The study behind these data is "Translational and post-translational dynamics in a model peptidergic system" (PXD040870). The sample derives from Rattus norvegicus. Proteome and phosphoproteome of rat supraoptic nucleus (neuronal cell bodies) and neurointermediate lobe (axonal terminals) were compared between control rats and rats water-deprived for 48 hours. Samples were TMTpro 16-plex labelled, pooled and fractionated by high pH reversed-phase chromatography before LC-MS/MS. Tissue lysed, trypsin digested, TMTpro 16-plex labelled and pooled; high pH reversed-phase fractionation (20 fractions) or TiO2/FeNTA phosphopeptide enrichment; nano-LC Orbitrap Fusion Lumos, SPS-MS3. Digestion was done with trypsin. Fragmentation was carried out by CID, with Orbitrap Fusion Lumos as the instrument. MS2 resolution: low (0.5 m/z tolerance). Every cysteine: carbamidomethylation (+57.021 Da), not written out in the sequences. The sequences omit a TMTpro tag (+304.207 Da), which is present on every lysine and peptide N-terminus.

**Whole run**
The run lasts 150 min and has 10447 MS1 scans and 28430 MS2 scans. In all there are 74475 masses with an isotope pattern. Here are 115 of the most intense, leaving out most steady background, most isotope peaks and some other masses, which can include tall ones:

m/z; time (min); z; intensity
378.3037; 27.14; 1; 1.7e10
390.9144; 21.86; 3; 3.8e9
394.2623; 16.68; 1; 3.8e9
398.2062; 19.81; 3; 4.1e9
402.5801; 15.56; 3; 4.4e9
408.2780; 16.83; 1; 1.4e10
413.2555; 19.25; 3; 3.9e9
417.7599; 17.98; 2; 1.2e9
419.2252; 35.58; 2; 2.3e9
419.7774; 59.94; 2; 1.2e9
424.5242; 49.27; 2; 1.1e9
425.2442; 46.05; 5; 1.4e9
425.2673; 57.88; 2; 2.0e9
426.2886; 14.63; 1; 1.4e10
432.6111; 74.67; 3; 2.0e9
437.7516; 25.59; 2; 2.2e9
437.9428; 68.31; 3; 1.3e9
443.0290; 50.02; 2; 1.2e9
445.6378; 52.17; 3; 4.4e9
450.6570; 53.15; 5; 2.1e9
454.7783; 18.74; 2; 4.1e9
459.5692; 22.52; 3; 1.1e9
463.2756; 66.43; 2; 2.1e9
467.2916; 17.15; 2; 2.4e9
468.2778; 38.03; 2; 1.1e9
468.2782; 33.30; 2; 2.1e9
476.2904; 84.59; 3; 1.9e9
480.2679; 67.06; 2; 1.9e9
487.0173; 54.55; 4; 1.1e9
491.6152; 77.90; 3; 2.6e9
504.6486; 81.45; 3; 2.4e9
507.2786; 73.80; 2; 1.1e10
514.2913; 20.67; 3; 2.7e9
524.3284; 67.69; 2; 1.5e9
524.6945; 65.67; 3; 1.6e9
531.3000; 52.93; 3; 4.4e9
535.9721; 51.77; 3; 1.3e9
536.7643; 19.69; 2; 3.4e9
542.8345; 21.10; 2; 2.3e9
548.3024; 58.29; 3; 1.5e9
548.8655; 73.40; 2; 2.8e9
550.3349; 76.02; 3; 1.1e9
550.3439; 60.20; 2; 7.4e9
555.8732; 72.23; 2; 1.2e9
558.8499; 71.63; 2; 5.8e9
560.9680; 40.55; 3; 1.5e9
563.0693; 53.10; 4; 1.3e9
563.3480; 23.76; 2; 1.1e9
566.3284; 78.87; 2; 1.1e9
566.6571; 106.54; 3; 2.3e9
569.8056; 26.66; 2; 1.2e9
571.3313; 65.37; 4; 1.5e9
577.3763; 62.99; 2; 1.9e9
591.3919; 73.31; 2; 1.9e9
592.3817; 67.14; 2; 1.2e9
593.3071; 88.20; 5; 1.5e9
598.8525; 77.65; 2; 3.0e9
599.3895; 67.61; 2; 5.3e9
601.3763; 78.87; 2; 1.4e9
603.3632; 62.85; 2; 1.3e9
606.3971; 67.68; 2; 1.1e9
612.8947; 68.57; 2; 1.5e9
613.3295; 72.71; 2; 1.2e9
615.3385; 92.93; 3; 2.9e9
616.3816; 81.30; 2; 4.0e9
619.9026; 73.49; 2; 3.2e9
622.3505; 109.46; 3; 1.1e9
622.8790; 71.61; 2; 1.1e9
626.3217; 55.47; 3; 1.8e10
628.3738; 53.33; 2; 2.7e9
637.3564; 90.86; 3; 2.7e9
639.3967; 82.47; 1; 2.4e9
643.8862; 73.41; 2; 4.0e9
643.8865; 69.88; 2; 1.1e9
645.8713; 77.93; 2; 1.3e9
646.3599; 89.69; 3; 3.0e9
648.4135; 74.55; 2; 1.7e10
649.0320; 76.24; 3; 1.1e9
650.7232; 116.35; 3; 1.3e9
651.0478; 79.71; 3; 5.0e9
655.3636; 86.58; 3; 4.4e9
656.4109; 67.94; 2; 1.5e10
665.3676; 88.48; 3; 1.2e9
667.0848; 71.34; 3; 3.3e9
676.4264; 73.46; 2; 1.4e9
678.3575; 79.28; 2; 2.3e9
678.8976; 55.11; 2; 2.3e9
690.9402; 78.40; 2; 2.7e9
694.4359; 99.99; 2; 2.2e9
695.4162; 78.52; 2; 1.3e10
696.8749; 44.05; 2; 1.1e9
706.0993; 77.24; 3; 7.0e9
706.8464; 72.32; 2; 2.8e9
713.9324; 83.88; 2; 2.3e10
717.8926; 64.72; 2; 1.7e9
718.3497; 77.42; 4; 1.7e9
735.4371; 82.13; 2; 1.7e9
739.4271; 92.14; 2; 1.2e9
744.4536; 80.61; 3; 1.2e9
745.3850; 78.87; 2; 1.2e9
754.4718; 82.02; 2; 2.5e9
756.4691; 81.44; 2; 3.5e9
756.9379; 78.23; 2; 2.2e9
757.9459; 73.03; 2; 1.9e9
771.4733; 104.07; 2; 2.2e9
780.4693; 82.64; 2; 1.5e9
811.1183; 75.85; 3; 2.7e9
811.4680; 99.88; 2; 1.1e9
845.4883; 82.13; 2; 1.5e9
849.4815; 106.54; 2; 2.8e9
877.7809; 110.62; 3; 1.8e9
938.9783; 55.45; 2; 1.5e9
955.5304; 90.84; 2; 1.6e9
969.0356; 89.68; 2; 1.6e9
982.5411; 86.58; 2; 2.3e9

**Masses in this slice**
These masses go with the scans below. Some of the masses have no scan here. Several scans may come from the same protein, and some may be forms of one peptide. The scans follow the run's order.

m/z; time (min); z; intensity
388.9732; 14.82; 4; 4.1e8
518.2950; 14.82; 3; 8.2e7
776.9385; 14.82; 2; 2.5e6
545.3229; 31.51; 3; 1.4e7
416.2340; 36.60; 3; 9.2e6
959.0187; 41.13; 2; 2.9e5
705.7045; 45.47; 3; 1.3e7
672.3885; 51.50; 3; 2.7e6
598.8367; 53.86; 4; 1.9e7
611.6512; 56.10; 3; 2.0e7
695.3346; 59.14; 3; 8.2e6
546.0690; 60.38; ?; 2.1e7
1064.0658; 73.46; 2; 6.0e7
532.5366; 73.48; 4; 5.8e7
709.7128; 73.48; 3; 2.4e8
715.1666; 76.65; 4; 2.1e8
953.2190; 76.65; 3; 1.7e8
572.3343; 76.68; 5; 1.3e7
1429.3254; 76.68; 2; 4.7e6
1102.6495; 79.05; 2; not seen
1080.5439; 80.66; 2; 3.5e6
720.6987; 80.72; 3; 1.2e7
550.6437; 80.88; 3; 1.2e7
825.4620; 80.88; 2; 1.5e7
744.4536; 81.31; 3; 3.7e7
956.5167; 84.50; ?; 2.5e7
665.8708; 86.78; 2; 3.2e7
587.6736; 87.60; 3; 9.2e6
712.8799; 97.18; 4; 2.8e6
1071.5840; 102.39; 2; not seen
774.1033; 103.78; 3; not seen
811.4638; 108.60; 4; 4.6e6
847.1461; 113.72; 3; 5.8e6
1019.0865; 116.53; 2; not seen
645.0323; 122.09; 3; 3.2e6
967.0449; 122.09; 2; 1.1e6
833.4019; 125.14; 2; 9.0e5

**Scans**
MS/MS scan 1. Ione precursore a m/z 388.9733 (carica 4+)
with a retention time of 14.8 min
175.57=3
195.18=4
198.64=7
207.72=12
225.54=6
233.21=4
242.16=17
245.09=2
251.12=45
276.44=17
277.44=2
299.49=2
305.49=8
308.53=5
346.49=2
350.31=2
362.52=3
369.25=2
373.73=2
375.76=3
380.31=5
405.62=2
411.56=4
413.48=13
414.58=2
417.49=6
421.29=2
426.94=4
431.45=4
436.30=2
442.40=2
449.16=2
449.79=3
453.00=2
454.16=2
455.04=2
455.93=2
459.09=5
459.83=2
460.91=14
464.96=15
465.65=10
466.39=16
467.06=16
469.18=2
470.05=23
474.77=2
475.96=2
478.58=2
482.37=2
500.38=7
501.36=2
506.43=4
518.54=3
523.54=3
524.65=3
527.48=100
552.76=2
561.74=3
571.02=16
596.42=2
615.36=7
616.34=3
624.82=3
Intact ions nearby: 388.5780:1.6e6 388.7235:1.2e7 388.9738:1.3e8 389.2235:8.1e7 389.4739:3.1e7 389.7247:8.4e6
Assigned peaks:
276.44 y2 +TR
413.48 y3 +H
500.38 y4 +S
251.12 y4++
615.36 y5 +D
596.42 y8++ +SGK
506.43 b3 +GSG
470.05 b4++ +K
527.48 b5++ +D
571.02 b6++ +S
460.91 b4-H2O++
414.58 y3 isotope
501.36 y4 isotope
616.34 y5 isotope
Sequences that fit:
- GSGKDSHTR 99%
Protein: a variant or close relative of Myelin basic protein (Mbp, P02688)

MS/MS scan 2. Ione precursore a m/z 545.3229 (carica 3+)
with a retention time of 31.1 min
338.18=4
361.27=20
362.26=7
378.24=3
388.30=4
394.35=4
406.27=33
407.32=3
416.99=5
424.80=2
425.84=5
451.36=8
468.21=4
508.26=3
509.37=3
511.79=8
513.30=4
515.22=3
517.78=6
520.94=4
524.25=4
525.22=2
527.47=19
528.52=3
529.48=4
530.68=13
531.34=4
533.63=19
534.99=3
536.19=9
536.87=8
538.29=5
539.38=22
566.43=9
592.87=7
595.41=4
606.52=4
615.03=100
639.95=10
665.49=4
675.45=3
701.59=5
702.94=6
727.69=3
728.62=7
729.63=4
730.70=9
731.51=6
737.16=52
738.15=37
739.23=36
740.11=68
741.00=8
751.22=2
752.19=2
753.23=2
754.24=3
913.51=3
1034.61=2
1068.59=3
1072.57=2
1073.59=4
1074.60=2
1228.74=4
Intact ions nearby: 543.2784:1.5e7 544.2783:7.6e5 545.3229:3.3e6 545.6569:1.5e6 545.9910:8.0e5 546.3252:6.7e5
Assigned peaks:
361.27 y4++
425.84 y5++ +Q(deam)
1034.61 y7 +PS
517.78 y7++
566.43 y8++ +P
1228.74 y9 +P
615.03 y9++
406.27 b1 +T
913.51 b6
730.70 b9++ +GKG
539.38 prec-H2O+++
407.32 b1 isotope
Sequences that fit:
- TPPPSQ(deam)GKGR 98%
Protein: Myelin basic protein (Mbp, P02688)

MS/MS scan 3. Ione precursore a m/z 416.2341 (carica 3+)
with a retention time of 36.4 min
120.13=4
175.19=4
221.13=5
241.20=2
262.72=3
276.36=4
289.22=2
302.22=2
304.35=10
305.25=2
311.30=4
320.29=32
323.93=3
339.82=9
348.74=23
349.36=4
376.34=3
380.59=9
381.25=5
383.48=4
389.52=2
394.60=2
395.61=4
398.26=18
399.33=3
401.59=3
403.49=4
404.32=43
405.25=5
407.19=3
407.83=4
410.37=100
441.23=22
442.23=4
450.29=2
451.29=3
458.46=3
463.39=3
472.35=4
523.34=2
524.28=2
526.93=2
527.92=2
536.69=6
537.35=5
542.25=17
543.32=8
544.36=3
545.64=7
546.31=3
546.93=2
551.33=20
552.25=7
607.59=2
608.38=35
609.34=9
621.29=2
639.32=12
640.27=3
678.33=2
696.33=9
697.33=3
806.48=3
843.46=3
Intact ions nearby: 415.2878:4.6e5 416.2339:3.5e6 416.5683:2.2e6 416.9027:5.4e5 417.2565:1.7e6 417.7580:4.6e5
Assigned peaks:
175.19 y1 +R
304.35 y2 +E
441.23 y3 +H
221.13 y3++
542.25 y4 +T
639.32 y5 +P
320.29 y5++
696.33 y6 +G
348.74 y6++
843.46 y7 +F
404.32 b1 +V
551.33 b2 +F
608.38 b3 +G
806.48 b5 +PT
472.35 b6++ +H
678.33 y6-H2O
339.82 y6-H2O++
376.34 a1
410.37 prec-H2O+++
120.13 immonium F
405.25 b1 isotope
442.23 y3 isotope
543.32 y4 isotope
552.25 b2 isotope
609.34 b3 isotope
640.27 y5 isotope
697.33 y6 isotope
Sequences that fit:
- VFGPTHER 99%
Protein: UDP-N-acetylglucosamine--dolichyl-phosphate N-acetylglucosaminephosphotransferase (Dpagt1, Q6P4Z8)

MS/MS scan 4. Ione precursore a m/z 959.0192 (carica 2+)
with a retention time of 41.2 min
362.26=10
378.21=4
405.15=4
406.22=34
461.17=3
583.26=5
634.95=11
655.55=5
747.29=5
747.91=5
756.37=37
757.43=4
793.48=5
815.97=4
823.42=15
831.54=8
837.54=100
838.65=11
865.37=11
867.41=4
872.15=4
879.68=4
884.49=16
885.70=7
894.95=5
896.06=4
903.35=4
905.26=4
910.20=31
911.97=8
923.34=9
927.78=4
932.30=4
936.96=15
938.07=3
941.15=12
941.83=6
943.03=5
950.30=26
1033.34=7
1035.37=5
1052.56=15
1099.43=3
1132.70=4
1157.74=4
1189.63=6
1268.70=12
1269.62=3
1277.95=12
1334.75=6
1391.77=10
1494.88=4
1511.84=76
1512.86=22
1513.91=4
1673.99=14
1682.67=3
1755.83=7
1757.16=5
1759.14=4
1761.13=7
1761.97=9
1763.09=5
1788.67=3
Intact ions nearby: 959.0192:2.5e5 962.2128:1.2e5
Assigned peaks:
583.26 y6
865.37 y9 +PQG
1189.63 y12 +RPA
1511.84 y15 +PPQ
756.37 y15++
406.22 b1 +T
884.49 b5
1052.56 b7 +PA
1334.75 b10 +PQG
1391.77 b11 +G
1673.99 b14 +PGQ
837.54 b14++
867.41 b5-NH3
1132.70 b8-NH3
378.21 a1
950.30 prec-H2O++
1512.86 y15 isotope
Sequences that fit:
- TPPQRPAPQGGPGQPQ 99%
Protein: Synapsin-2 (Syn2, Q63537)

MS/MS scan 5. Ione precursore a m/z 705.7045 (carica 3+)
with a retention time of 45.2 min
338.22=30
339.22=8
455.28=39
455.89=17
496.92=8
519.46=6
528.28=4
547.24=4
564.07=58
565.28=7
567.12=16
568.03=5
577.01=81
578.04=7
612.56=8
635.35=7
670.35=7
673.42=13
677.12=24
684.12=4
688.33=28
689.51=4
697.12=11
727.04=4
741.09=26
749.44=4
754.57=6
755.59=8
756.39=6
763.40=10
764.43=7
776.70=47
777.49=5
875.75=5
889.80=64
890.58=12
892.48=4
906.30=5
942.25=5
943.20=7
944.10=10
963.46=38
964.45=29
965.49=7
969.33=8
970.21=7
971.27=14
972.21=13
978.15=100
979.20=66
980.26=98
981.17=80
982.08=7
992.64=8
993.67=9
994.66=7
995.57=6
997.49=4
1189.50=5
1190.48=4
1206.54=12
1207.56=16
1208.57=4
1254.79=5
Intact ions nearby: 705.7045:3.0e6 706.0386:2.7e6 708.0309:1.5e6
Assigned peaks:
338.22 y2 +YR
635.35 y5 +APE
763.40 y6 +Q
963.46 y8 +AE
1206.54 y10 +QD
455.28 b3++ +GKD
519.46 b4++ +Q
577.01 b5++ +D
612.56 b6++ +A
677.12 b7++ +E
741.09 b8++ +Q
776.70 b9++ +A
889.80 b11++ +PE
971.27 b12++ +Y
547.24 y4-NH3
1189.50 y10-NH3
964.45 y8 isotope
1190.48 y10-NH3 isotope
Sequences that fit:
- GKDQDAEQAPEYR 99%
Protein: Myelin-oligodendrocyte glycoprotein (Mog, Q63345)

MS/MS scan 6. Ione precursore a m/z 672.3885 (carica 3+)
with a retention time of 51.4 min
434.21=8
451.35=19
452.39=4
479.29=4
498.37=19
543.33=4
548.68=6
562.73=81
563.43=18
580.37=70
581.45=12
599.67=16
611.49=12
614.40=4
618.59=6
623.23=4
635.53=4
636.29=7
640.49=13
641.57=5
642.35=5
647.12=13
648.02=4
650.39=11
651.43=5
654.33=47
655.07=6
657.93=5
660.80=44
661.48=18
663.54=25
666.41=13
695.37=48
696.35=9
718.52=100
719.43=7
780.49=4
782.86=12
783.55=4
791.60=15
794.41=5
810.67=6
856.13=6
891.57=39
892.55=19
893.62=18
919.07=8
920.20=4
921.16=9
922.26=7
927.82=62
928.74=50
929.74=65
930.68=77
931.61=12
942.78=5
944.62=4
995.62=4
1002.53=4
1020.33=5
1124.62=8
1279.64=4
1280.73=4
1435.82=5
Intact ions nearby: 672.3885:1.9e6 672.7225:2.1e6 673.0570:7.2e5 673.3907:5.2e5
Assigned peaks:
451.35 y1 +K
580.37 y2 +E
695.37 y3 +N(deam)
794.41 y4 +V
891.57 y5 +P
791.60 y8++ +KEE
995.62 b3 +EKE
498.37 b3++
1124.62 b4 +E
562.73 b4++
611.49 b5++ +P
660.80 b6++ +V
1435.82 b7 +N(deam)
718.52 b7++
1002.53 y6-H2O
666.41 prec-H2O+++
452.39 y1 isotope
581.45 y2 isotope
696.35 y3 isotope
892.55 y5 isotope
Sequences that fit:
- EKEEPVN(deam)EK 99%
Protein: AFG3 like matrix AAA peptidase subunit 2 (Afg3l2, F1LN92)

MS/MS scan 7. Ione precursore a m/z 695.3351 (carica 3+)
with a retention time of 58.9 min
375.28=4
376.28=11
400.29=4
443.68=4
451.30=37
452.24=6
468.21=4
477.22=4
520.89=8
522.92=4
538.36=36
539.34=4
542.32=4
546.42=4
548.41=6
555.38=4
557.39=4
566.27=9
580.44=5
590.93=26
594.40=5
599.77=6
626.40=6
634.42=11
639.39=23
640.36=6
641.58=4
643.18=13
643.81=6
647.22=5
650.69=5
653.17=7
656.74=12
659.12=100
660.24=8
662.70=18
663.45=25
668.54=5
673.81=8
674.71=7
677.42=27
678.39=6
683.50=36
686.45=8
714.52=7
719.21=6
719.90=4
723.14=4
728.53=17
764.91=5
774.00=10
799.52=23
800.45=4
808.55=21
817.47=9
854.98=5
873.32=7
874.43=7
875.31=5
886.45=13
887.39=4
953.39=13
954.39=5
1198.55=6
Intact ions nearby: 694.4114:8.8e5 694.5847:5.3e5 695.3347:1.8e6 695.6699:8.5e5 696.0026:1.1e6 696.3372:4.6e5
Assigned peaks: no assignments
Sequences that fit: unassigned

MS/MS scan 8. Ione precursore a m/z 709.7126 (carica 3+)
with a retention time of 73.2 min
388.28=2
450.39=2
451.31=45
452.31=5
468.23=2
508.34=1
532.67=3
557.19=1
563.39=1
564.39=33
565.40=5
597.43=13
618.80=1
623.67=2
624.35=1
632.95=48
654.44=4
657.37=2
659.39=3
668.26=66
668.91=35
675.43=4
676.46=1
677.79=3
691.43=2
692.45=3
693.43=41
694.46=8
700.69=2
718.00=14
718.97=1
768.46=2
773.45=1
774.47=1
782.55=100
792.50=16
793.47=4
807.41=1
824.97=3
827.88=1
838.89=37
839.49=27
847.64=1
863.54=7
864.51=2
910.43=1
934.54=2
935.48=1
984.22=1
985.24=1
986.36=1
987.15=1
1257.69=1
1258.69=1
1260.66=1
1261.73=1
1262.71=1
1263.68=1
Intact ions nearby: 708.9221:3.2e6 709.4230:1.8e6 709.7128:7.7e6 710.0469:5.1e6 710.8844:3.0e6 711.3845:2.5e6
Assigned peaks:
451.31 y1 +K
564.39 y2 +L
693.43 y3 +E
792.50 y4 +V
863.54 y5 +A
934.54 y6 +A
597.43 b7++
632.95 b8++ +A
668.26 b9++ +A
718.00 b10++ +V
782.55 b11++ +E
838.89 b12++ +L
675.43 y3-H2O
659.39 b9-H2O++
452.31 y1 isotope
565.40 y2 isotope
676.46 y3-H2O isotope
694.46 y3 isotope
793.47 y4 isotope
864.51 y5 isotope
Sequences that fit:
- DHSYQEEAAVELK 99%
Protein: Myelin-oligodendrocyte glycoprotein (Mog, Q63345)

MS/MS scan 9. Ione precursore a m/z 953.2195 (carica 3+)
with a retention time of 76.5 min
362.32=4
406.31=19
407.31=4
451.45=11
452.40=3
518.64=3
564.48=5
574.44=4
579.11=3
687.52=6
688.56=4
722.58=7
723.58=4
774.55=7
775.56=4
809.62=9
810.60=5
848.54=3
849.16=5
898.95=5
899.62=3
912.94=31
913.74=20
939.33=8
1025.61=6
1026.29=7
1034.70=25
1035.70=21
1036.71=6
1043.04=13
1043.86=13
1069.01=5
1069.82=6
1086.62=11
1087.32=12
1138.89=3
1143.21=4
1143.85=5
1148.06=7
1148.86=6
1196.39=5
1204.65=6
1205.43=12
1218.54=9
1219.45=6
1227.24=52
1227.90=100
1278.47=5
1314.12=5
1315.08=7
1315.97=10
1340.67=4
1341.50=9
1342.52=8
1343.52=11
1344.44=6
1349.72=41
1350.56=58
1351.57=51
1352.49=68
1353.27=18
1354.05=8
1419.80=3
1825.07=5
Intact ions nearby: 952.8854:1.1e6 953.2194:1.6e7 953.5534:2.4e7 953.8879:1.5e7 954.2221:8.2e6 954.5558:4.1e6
Assigned peaks:
451.45 y1 +K
564.48 y2 +L
722.58 y4 +GT
809.62 y5 +S
1034.70 y7 +PQ
1043.04 y16++
406.31 b1 +T
574.44 b3 +PA
687.52 b4 +L
774.55 b5 +S
848.54 b13++
912.94 b14++ +Q
1069.01 b17++ +PQS
407.31 b1 isotope
452.40 y1 isotope
723.58 y4 isotope
810.60 y5 isotope
1035.70 y7 isotope
Sequences that fit:
- TPALSPQRPLTTQQPQSGTLK 99%
Protein: Synapsin-2 (Syn2, Q63537)

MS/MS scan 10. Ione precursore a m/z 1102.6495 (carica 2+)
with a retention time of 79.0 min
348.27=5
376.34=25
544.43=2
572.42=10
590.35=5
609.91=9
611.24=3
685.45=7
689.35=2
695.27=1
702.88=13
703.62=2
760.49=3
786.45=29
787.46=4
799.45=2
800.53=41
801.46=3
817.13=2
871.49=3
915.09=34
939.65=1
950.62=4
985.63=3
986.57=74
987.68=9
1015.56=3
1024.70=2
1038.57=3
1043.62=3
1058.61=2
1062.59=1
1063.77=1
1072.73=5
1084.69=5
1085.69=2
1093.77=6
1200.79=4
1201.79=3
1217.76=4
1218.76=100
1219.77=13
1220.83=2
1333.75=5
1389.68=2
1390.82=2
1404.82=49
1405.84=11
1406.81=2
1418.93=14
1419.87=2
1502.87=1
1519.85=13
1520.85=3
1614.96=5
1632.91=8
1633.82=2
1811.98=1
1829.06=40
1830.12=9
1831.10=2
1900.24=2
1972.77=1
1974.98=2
Assigned peaks:
590.35 y5
689.35 y6 +V
786.45 y7 +P
1218.76 y8 +K
609.91 y8++
1333.75 y9 +D
1404.82 y10 +A
702.88 y10++
1519.85 y11 +D
760.49 y11++
1632.91 y12 +I
1829.06 y14 +PV
915.09 y14++
376.34 b1 +A
572.42 b3 +PV
685.45 b4 +I
800.53 b5 +D
871.49 b6 +A
986.57 b7 +D
1418.93 b8 +K
1015.56 b14++
1200.79 y8-H2O
1502.87 y11-NH3
348.27 a1
544.43 a3
1093.77 prec-H2O++
787.46 y7 isotope
801.46 b5 isotope
987.68 b7 isotope
1219.77 y8 isotope
1405.84 y10 isotope
1419.87 b8 isotope
1520.85 y11 isotope
1633.82 y12 isotope
1830.12 y14 isotope
Sequences that fit:
- APVIDADKPVSSQLR 99%
Protein: Cytoplasmic dynein 1 heavy chain 1 (Dync1h1, P38650)

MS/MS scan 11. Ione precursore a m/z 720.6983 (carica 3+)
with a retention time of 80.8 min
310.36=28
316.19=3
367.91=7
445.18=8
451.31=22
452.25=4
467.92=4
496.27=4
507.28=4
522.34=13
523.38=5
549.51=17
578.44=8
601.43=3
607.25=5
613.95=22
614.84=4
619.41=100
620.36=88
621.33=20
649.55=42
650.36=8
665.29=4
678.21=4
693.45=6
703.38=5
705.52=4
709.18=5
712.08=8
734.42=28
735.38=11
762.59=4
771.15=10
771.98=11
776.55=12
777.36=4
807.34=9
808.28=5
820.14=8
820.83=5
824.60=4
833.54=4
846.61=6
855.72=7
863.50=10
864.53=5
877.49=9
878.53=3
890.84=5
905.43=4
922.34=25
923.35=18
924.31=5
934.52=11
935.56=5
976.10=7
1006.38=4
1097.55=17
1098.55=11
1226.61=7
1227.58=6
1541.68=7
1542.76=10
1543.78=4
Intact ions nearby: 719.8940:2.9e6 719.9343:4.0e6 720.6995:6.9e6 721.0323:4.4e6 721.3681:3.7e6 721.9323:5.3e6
Assigned peaks:
451.31 y1 +K
522.34 y2 +A
619.41 y3 +P
310.36 y3++
734.42 y4 +D
367.91 y4++
863.50 y5 +E
934.52 y6 +A
507.28 b2 +SD
877.49 b5 +LPC
1097.55 b7 +GY
549.51 b7++
649.55 b9++ +EA
1541.68 b11 +ED
820.14 b12++ +P
601.43 y3-H2O
613.95 y8++ or b8++
771.15 y11++ or b11++
452.25 y1 isotope
735.38 y4 isotope
864.53 y5 isotope
878.53 b5 isotope
935.56 y6 isotope
1098.55 b7 isotope
Sequences that fit:
- SDLPCGYEAEDPAK 99%
Protein: Kinesin heavy chain isoform 5A (Kif5a, Q6QLM7)

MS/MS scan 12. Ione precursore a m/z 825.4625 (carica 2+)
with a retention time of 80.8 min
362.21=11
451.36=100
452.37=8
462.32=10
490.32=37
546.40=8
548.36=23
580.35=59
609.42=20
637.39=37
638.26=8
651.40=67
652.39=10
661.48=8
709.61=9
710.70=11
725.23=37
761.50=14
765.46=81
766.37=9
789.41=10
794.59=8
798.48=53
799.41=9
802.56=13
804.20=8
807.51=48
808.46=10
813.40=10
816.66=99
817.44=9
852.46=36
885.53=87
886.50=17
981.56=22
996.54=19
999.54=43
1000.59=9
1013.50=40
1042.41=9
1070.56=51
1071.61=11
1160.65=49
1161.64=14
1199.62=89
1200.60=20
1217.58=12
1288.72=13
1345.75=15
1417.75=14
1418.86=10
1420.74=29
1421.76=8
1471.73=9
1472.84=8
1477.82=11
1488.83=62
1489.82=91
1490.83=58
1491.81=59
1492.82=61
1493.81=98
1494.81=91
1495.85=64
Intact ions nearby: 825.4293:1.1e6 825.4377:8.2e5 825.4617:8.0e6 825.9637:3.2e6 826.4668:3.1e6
Assigned peaks:
451.36 y1 +K
580.35 y2 +E
651.40 y3 +A
798.48 y4 +F
885.53 y5 +S
1013.50 y6 +Q
1160.65 y7 +F
1288.72 y8 +Q
362.21 b1 +G
490.32 b2 +Q
637.39 b3 +F
765.46 b4 +Q
852.46 b5 +S
999.54 b6 +F
1070.56 b7 +A
1199.62 b8 +E
996.54 y6-NH3
981.56 b6-H2O
462.32 a2
609.42 a3
816.66 prec-H2O++
452.37 y1 isotope
638.26 b3 isotope
652.39 y3 isotope
766.37 b4 isotope
799.41 y4 isotope
886.50 y5 isotope
1000.59 b6 isotope
1071.61 b7 isotope
1161.64 y7 isotope
1200.60 b8 isotope
Sequences that fit:
- GQFQSFAEK 99%
Protein: Solute carrier family 35 member G2 (Slc35g2, Q5M7A3)

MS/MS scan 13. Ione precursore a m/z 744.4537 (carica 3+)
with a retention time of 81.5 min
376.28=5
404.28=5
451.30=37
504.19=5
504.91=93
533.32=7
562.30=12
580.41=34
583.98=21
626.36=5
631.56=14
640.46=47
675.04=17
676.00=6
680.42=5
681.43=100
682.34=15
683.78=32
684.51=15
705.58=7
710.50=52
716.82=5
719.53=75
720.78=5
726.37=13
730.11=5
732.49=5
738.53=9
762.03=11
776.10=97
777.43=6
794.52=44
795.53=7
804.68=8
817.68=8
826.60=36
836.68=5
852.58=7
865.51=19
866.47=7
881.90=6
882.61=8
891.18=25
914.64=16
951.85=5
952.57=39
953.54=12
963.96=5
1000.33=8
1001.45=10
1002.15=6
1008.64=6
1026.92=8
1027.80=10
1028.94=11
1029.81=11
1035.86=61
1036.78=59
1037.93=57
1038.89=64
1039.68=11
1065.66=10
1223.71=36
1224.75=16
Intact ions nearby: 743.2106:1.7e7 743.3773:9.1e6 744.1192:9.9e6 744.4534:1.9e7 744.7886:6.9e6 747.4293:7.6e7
Assigned peaks:
451.30 y1 +K
580.41 y2 +E
681.43 y3 +T
794.52 y4 +I
865.51 y5 +A
952.57 y6 +S
1223.71 y9 +GTI
914.64 y12++ +KGD
404.28 b1 +V
836.68 b2 +K
1008.64 b4 +GD
504.91 b4++
640.46 b7++ +GTI
683.78 b8++ +S
719.53 b9++ +A
776.10 b10++ +I
826.60 b11++ +T
891.18 b12++ +E
562.30 y2-H2O
777.43 y4-NH3
631.56 b7-H2O++
675.04 b8-H2O++
710.50 b9-H2O++
817.68 b11-H2O++
376.28 a1
583.98 y8++ or b6++
1065.66 y7 or b5
738.53 prec-H2O+++
682.34 y3 isotope
795.53 y4 isotope
866.47 y5 isotope
953.54 y6 isotope
1224.75 y9 isotope
Sequences that fit:
- VKGDGTISAITEK 99%
Protein: Sodium- and chloride-dependent GABA transporter 3 (Slc6a11, P31647)

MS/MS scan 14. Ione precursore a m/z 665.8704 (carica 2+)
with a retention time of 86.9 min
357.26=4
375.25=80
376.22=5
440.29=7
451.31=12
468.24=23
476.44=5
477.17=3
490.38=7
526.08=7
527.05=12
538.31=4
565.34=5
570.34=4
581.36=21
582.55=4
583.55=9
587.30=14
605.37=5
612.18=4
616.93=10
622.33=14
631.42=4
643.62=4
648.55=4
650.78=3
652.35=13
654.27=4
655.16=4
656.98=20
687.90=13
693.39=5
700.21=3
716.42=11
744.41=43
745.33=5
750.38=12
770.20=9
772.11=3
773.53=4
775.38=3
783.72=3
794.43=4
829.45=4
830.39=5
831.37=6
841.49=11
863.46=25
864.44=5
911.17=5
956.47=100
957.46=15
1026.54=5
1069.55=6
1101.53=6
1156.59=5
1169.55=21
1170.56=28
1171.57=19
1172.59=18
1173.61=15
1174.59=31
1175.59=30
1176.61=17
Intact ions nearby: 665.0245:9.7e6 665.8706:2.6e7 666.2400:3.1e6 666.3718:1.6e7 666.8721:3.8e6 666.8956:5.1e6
Assigned peaks:
375.25 y3 +LSR
490.38 y4 +D
587.30 y5 +P
750.38 y6 +Y
863.46 y7 +L
468.24 b1 +Y
581.36 b2 +L
744.41 b3 +Y
841.49 b4 +P
956.47 b5 +D
1069.55 b6 +L
1156.59 b7 +S
357.26 y3-H2O
570.34 y5-NH3
440.29 a1
716.42 a3
656.98 prec-H2O++
376.22 y3 isotope
582.55 b2 isotope
745.33 b3 isotope
864.44 y7 isotope
957.46 b5 isotope
Sequences that fit:
- YLYPDLSR 99%
Protein: Sodium- and chloride-dependent GABA transporter 3 (Slc6a11, P31647)

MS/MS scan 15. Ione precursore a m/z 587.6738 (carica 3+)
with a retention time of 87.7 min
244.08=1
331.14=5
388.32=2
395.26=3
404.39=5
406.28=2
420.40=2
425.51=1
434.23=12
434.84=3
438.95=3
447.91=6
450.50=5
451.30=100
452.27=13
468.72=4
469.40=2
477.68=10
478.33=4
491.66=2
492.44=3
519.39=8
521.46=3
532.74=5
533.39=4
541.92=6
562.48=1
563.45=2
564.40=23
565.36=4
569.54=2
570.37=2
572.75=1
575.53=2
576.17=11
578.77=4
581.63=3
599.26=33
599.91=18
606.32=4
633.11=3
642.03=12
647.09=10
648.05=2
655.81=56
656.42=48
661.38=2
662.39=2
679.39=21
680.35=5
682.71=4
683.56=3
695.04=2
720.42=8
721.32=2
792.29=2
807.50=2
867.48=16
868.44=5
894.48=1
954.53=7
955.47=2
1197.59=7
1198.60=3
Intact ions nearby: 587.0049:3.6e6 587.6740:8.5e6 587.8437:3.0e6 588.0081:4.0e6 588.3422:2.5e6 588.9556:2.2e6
Assigned peaks:
451.30 y1 +K
564.40 y2 +I
679.39 y3 +D
807.50 y4 +Q
404.39 y4++
894.48 y5 +S
447.91 y5++
521.46 y6++ +F
406.28 b1 +T
519.39 b2 +I
606.32 b3 +S
720.42 b4 +N
867.48 b5 +F
434.23 b5++
954.53 b6 +S
477.68 b6++
541.92 b7++ +Q
1197.59 b8 +D
599.26 b8++
655.81 b9++ +I
661.38 y3-H2O
468.72 b6-H2O++
532.74 b7-H2O++
647.09 b9-H2O++
452.27 y1 isotope
565.36 y2 isotope
680.35 y3 isotope
721.32 b4 isotope
868.44 b5 isotope
955.47 b6 isotope
1198.60 b8 isotope
Sequences that fit:
- TISNFSQDIK 99%
Protein: Plastin 1 (Pls1, A0A0G2QC04)

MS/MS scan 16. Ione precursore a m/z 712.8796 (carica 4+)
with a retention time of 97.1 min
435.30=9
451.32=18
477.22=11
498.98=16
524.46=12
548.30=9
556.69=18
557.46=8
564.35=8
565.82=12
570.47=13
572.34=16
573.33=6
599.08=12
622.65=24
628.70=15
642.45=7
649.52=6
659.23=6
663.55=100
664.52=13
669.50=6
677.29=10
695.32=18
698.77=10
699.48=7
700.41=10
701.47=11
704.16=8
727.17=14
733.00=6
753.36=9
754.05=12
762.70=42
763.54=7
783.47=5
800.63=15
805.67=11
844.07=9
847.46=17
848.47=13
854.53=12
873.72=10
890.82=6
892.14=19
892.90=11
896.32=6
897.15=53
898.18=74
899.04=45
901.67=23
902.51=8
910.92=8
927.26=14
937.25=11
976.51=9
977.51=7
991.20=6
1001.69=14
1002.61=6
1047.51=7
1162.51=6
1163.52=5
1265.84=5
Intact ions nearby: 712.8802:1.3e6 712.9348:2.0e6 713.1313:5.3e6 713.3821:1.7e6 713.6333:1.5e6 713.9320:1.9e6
Assigned peaks:
435.30 y3 +FLR
572.34 y4 +H
700.41 y5 +Q
847.46 y6 +F
976.51 y7 +E
1047.51 y8 +A
524.46 y8++
1162.51 y9 +D
570.47 b5++
599.08 b6++ +G
844.07 b10++
901.67 b11++ +D
937.25 b12++ +A
1001.69 b13++ +E
663.55 y10++ or b7++
762.70 b9++ or y12++
573.33 y4 isotope
977.51 y7 isotope
1163.52 y9 isotope
Sequences that fit:
- LKGTMGEPTYDAEFQHFLR 99%
Protein: Cytoplasmic dynein 1 heavy chain 1 (Dync1h1, P38650)

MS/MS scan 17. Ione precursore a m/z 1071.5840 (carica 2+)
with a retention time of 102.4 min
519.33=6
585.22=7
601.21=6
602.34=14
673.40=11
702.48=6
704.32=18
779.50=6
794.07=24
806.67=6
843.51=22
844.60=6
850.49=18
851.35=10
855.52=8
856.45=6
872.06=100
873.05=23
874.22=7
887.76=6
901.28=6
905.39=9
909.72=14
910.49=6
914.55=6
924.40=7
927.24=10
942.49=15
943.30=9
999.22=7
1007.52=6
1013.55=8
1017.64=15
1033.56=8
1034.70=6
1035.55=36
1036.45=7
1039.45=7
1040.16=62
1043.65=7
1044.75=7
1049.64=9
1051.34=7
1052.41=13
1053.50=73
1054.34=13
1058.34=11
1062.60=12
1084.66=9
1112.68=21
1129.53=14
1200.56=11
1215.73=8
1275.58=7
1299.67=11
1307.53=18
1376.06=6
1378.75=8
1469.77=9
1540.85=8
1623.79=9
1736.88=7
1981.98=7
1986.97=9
Assigned peaks:
602.34 y6
673.40 y7 +A
843.51 y9 +GL
942.49 y10 +V
1013.55 y11 +A
1084.66 y12 +A
1215.73 y13 +M
1378.75 y14 +Y
1623.79 y17 +GST
1736.88 y18 +I
519.33 b2 +TI
927.24 b6
1058.34 b7 +M
1129.53 b8 +A
1200.56 b9 +A
1299.67 b10 +V
1469.77 b12 +GL
1540.85 b13 +A
585.22 y6-NH3
924.40 y10-H2O
1062.60 prec-H2O++
844.60 y9 isotope
943.30 y10 isotope
Sequences that fit:
- TIGSTYMAAVGLAPTAGTR 99%
Protein: Adenylate cyclase type 1 (Adcy1, A0ABK0LB28)

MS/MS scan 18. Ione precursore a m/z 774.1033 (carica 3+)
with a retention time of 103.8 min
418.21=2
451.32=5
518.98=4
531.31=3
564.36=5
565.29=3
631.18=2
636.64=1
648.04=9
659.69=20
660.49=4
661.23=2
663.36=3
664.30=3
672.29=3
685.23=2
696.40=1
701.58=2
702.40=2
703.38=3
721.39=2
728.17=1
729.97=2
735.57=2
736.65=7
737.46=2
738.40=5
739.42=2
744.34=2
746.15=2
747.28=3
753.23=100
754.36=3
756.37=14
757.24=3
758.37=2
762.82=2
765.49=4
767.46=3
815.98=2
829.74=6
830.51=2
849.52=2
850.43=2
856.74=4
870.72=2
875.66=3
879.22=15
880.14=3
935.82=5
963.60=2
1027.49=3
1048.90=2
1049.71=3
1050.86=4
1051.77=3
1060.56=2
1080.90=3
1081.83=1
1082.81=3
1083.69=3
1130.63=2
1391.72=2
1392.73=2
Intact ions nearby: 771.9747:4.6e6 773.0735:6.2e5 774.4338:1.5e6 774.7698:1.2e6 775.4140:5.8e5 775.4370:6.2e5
Assigned peaks:
451.32 y1 +K
564.36 y2 +I
849.52 y4 +WV
1049.71 y6 +AE
1060.56 b6
736.65 b10++
879.22 b12++ +WV
Sequences that fit:
- DLYHLNPNAEWVIK 99%
Protein: Rho GTPase-activating protein 18 (Arhgap18, A6JPF6)

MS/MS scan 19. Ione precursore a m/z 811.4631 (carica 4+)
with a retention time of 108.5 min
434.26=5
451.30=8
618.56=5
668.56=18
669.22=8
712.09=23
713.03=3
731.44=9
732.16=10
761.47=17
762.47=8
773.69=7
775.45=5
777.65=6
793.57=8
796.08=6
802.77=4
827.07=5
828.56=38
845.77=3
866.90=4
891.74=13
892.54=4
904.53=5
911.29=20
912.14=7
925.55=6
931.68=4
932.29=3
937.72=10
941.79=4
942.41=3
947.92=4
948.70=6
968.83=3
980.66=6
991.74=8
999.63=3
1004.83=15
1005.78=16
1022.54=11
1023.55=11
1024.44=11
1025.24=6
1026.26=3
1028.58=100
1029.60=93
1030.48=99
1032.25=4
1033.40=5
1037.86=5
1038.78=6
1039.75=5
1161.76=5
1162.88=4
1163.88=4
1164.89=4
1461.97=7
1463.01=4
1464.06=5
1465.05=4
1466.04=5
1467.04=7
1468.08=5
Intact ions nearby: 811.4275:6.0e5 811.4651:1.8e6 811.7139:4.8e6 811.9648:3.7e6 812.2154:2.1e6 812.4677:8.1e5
Assigned peaks:
451.30 y1 +K
828.56 y4 +FTE
925.55 y5 +P
1461.97 y10
731.44 y10++
796.08 y11++ +E
845.77 y12++ +V
911.29 y13++ +M
968.83 y14++ +D
434.26 b1 +E
761.47 b4 +VLD
712.09 b7++ +KND
777.65 b8++ +M
827.07 b9++ +V
891.74 b10++ +E
1004.83 b12++ +LL
1033.40 b13++ +G
1161.76 y7-NH3
762.47 b4 isotope
1162.88 y7-NH3 isotope
1463.01 y10 isotope
Sequences that fit:
- EVLDKNDMVELLGPRPFTEK 99%
Protein: AFG3 like matrix AAA peptidase subunit 2 (Afg3l2, F1LN92)

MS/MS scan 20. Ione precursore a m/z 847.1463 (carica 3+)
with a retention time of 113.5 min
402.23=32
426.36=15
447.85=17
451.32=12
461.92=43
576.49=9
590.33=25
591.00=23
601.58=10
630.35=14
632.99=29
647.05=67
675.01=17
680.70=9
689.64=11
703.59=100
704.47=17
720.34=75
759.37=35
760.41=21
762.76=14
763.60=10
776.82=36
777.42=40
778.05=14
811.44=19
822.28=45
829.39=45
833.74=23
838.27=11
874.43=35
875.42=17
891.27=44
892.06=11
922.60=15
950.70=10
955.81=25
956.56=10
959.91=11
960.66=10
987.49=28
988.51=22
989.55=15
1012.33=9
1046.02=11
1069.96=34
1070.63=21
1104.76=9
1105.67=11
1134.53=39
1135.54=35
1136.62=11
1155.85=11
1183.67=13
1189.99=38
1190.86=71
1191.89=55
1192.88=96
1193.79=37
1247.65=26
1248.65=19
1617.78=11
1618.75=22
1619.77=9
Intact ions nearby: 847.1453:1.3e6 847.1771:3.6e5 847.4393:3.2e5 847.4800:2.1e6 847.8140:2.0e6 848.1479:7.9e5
Assigned peaks:
402.23 y4
630.35 y6 +ID
759.37 y7 +E
874.43 y8 +D
987.49 y9 +I
1134.53 y10 +F
1247.65 y11 +L
1617.78 y14 +PCI
426.36 b2++ +KN
922.60 b3 +A
461.92 b3++
590.33 b5++ +PC
647.05 b6++ +I
703.59 b7++ +L
777.42 b8++ +F
833.74 b9++ +I
891.27 b10++ +D
955.81 b11++ +E
1012.33 b12++ +I
1069.96 b13++ +D
760.41 y7 isotope
875.42 y8 isotope
1135.54 y10 isotope
1248.65 y11 isotope
Sequences that fit:
- KNAPCILFIDEIDAVGR 99%
Protein: AFG3 like matrix AAA peptidase subunit 2 (Afg3l2, F1LN92)

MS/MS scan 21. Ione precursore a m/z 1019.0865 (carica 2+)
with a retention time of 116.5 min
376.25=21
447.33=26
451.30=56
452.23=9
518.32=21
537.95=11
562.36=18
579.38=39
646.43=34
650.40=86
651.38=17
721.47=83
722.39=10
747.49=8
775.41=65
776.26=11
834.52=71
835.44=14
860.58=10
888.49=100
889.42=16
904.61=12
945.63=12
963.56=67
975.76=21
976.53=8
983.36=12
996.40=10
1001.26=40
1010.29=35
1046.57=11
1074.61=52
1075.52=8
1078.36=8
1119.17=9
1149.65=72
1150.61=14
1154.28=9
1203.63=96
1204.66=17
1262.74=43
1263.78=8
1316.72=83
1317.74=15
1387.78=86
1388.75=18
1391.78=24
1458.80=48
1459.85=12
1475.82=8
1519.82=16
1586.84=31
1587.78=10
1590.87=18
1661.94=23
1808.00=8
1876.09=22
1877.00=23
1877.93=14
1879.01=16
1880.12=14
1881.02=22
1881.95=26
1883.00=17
Assigned peaks:
451.30 y1 +K
579.38 y2 +Q
650.40 y3 +A
721.47 y4 +A
834.52 y5 +L
963.56 y6 +E
1149.65 y7 +W
1262.74 y8 +L
1391.78 y9 +E
1519.82 y10 +Q
1590.87 y11 +A
1661.94 y12 +A
376.25 b1 +A
447.33 b2 +A
518.32 b3 +A
646.43 b4 +Q
775.41 b5 +E
888.49 b6 +L
1074.61 b7 +W
1203.63 b8 +E
1316.72 b9 +L
1387.78 b10 +A
1458.80 b11 +A
1586.84 b12 +Q
562.36 y2-NH3
945.63 y6-H2O
747.49 a5
1046.57 a7
1010.29 prec-H2O++
452.23 y1 isotope
651.38 y3 isotope
722.39 y4 isotope
776.26 b5 isotope
835.44 y5 isotope
889.42 b6 isotope
1075.52 b7 isotope
1150.61 y7 isotope
1204.66 b8 isotope
1263.78 y8 isotope
1317.74 b9 isotope
1388.75 b10 isotope
1459.85 b11 isotope
1587.78 b12 isotope
Sequences that fit:
- AAAQELWELAAQK 99%
Protein: Biliverdin reductase A (Blvra, P46844)

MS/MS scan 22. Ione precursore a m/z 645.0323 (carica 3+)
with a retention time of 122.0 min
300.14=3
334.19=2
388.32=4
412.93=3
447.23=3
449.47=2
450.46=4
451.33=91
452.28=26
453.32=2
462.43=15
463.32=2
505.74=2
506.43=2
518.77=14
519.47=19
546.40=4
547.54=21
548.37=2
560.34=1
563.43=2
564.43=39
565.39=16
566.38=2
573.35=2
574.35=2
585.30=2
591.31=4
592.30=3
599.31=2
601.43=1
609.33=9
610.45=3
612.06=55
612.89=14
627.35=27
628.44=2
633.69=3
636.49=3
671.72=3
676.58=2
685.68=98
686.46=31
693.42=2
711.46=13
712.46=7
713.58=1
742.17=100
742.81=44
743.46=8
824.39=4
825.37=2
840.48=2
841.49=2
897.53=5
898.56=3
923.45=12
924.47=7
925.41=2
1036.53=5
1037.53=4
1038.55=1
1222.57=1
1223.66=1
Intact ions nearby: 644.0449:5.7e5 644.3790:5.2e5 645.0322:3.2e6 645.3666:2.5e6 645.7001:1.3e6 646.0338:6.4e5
Assigned peaks:
451.33 y1 +K
564.43 y2 +L
711.46 y3 +F
840.48 y4 +E
897.53 y5 +G
449.47 y5++
505.74 y6++ +L
824.39 b4
923.45 b5 +V
462.43 b5++
1036.53 b6 +L
518.77 b6++
547.54 b7++ +G
1222.57 b8 +E
612.06 b8++
685.68 b9++ +F
742.17 b10++ +L
452.28 y1 isotope
565.39 y2 isotope
712.46 y3 isotope
825.37 b4 isotope
841.49 y4 isotope
898.56 y5 isotope
924.47 b5 isotope
1037.53 b6 isotope
Sequences that fit:
- MCEVVLGEFLK 98%
Protein: Protein VAC14 homolog (Vac14, Q80W92)

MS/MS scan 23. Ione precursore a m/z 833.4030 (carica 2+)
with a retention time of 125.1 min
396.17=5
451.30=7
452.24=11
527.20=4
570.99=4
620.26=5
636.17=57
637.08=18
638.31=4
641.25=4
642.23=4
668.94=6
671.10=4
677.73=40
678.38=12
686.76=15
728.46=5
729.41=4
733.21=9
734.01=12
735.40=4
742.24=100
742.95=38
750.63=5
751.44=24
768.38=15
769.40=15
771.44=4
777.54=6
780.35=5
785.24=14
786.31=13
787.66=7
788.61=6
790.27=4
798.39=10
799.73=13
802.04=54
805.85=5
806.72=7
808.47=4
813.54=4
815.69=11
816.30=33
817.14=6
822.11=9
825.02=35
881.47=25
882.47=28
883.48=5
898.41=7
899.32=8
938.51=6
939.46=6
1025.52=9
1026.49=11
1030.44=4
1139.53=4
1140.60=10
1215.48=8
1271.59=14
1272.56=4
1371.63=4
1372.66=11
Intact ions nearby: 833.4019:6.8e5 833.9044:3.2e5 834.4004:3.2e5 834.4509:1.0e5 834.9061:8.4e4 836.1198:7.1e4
Assigned peaks:
396.17 y3 +TEF
527.20 y4 +M
641.25 y5 +N
785.24 y7 +GS
898.41 y8 +L
452.24 b1 +F
768.38 b4 +GQM
881.47 b5 +L
938.51 b6 +G
1025.52 b7 +S
1371.63 b10 +NMT
620.26 b3-NH3
751.44 b4-NH3
Sequences that fit:
- FGQMLGSNMTEF 99%
Protein: Cytoplasmic dynein 1 heavy chain 1 (Dync1h1, P38650)

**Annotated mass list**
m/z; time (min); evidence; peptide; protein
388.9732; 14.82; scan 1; GSGKDSHTR; a variant or close relative of Mbp
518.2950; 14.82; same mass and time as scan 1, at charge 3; GSGKDSHTR; a variant or close relative of Mbp
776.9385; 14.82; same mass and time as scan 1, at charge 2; GSGKDSHTR; a variant or close relative of Mbp
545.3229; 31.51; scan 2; TPPPSQ(deam)GKGR; Mbp
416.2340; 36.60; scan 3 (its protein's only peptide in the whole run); VFGPTHER; Dpagt1 (rests on one peptide)
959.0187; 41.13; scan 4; TPPQRPAPQGGPGQPQ; Syn2
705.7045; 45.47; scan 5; GKDQDAEQAPEYR; Mog
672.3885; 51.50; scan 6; EKEEPVN(deam)EK; Afg3l2
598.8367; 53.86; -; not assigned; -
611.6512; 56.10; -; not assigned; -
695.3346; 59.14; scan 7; not assigned; -
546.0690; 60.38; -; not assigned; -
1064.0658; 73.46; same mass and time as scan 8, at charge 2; DHSYQEEAAVELK; Mog
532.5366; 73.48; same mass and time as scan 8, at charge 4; DHSYQEEAAVELK; Mog
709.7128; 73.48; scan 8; DHSYQEEAAVELK; Mog
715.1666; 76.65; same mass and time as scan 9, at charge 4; TPALSPQRPLTTQQPQSGTLK; Syn2
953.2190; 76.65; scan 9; TPALSPQRPLTTQQPQSGTLK; Syn2
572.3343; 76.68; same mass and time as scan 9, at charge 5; TPALSPQRPLTTQQPQSGTLK; Syn2
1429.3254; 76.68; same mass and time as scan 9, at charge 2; TPALSPQRPLTTQQPQSGTLK; Syn2
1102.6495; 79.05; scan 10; APVIDADKPVSSQLR; Dync1h1
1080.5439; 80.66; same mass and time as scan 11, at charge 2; SDLPCGYEAEDPAK; Kif5a
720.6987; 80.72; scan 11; SDLPCGYEAEDPAK; Kif5a
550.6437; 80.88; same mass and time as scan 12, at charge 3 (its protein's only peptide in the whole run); GQFQSFAEK; Slc35g2 (rests on one peptide)
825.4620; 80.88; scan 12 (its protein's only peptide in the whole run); GQFQSFAEK; Slc35g2 (rests on one peptide)
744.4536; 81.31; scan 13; VKGDGTISAITEK; Slc6a11
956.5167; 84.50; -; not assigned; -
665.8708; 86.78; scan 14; YLYPDLSR; Slc6a11
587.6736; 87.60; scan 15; TISNFSQDIK; Pls1
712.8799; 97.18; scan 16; LKGTMGEPTYDAEFQHFLR; Dync1h1
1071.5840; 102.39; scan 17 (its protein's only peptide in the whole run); TIGSTYMAAVGLAPTAGTR; Adcy1 (rests on one peptide)
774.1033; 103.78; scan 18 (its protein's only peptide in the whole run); DLYHLNPNAEWVIK; Arhgap18 (rests on one peptide)
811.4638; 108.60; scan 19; EVLDKNDMVELLGPRPFTEK; Afg3l2
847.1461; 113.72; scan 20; KNAPCILFIDEIDAVGR; Afg3l2
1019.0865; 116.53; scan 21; AAAQELWELAAQK; Blvra
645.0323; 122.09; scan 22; MCEVVLGEFLK; Vac14
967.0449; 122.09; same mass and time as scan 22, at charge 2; MCEVVLGEFLK; Vac14
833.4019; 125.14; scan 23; FGQMLGSNMTEF; Dync1h1

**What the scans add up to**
- Scans 1 and 2: 2 peptides of Myelin basic protein (Mbp, P02688) or of its close relatives.
- Scans 4 and 9: 2 peptides of Synapsin-2 (Syn2, Q63537). These scans cover residues 422-442 and 449-464 of its 586 residues.
- Scans 5 and 8: 2 peptides of Myelin-oligodendrocyte glycoprotein (Mog, Q63345). These scans cover residues 81-93 and 129-141 of its 245 residues.
- Scans 6, 19 and 20: 3 peptides of AFG3 like matrix AAA peptidase subunit 2 (Afg3l2, F1LN92). These scans cover residues 397-413, 733-752 and 791-799 of its 802 residues.
- Scans 10, 16 and 23: 3 peptides of Cytoplasmic dynein 1 heavy chain 1 (Dync1h1, P38650). These scans cover residues 120-134, 1129-1140 and 3890-3908 of its 4644 residues.
- Scans 13 and 14: 2 peptides of Sodium- and chloride-dependent GABA transporter 3 (Slc6a11, P31647). These scans cover residues 280-287 and 611-623 of its 627 residues.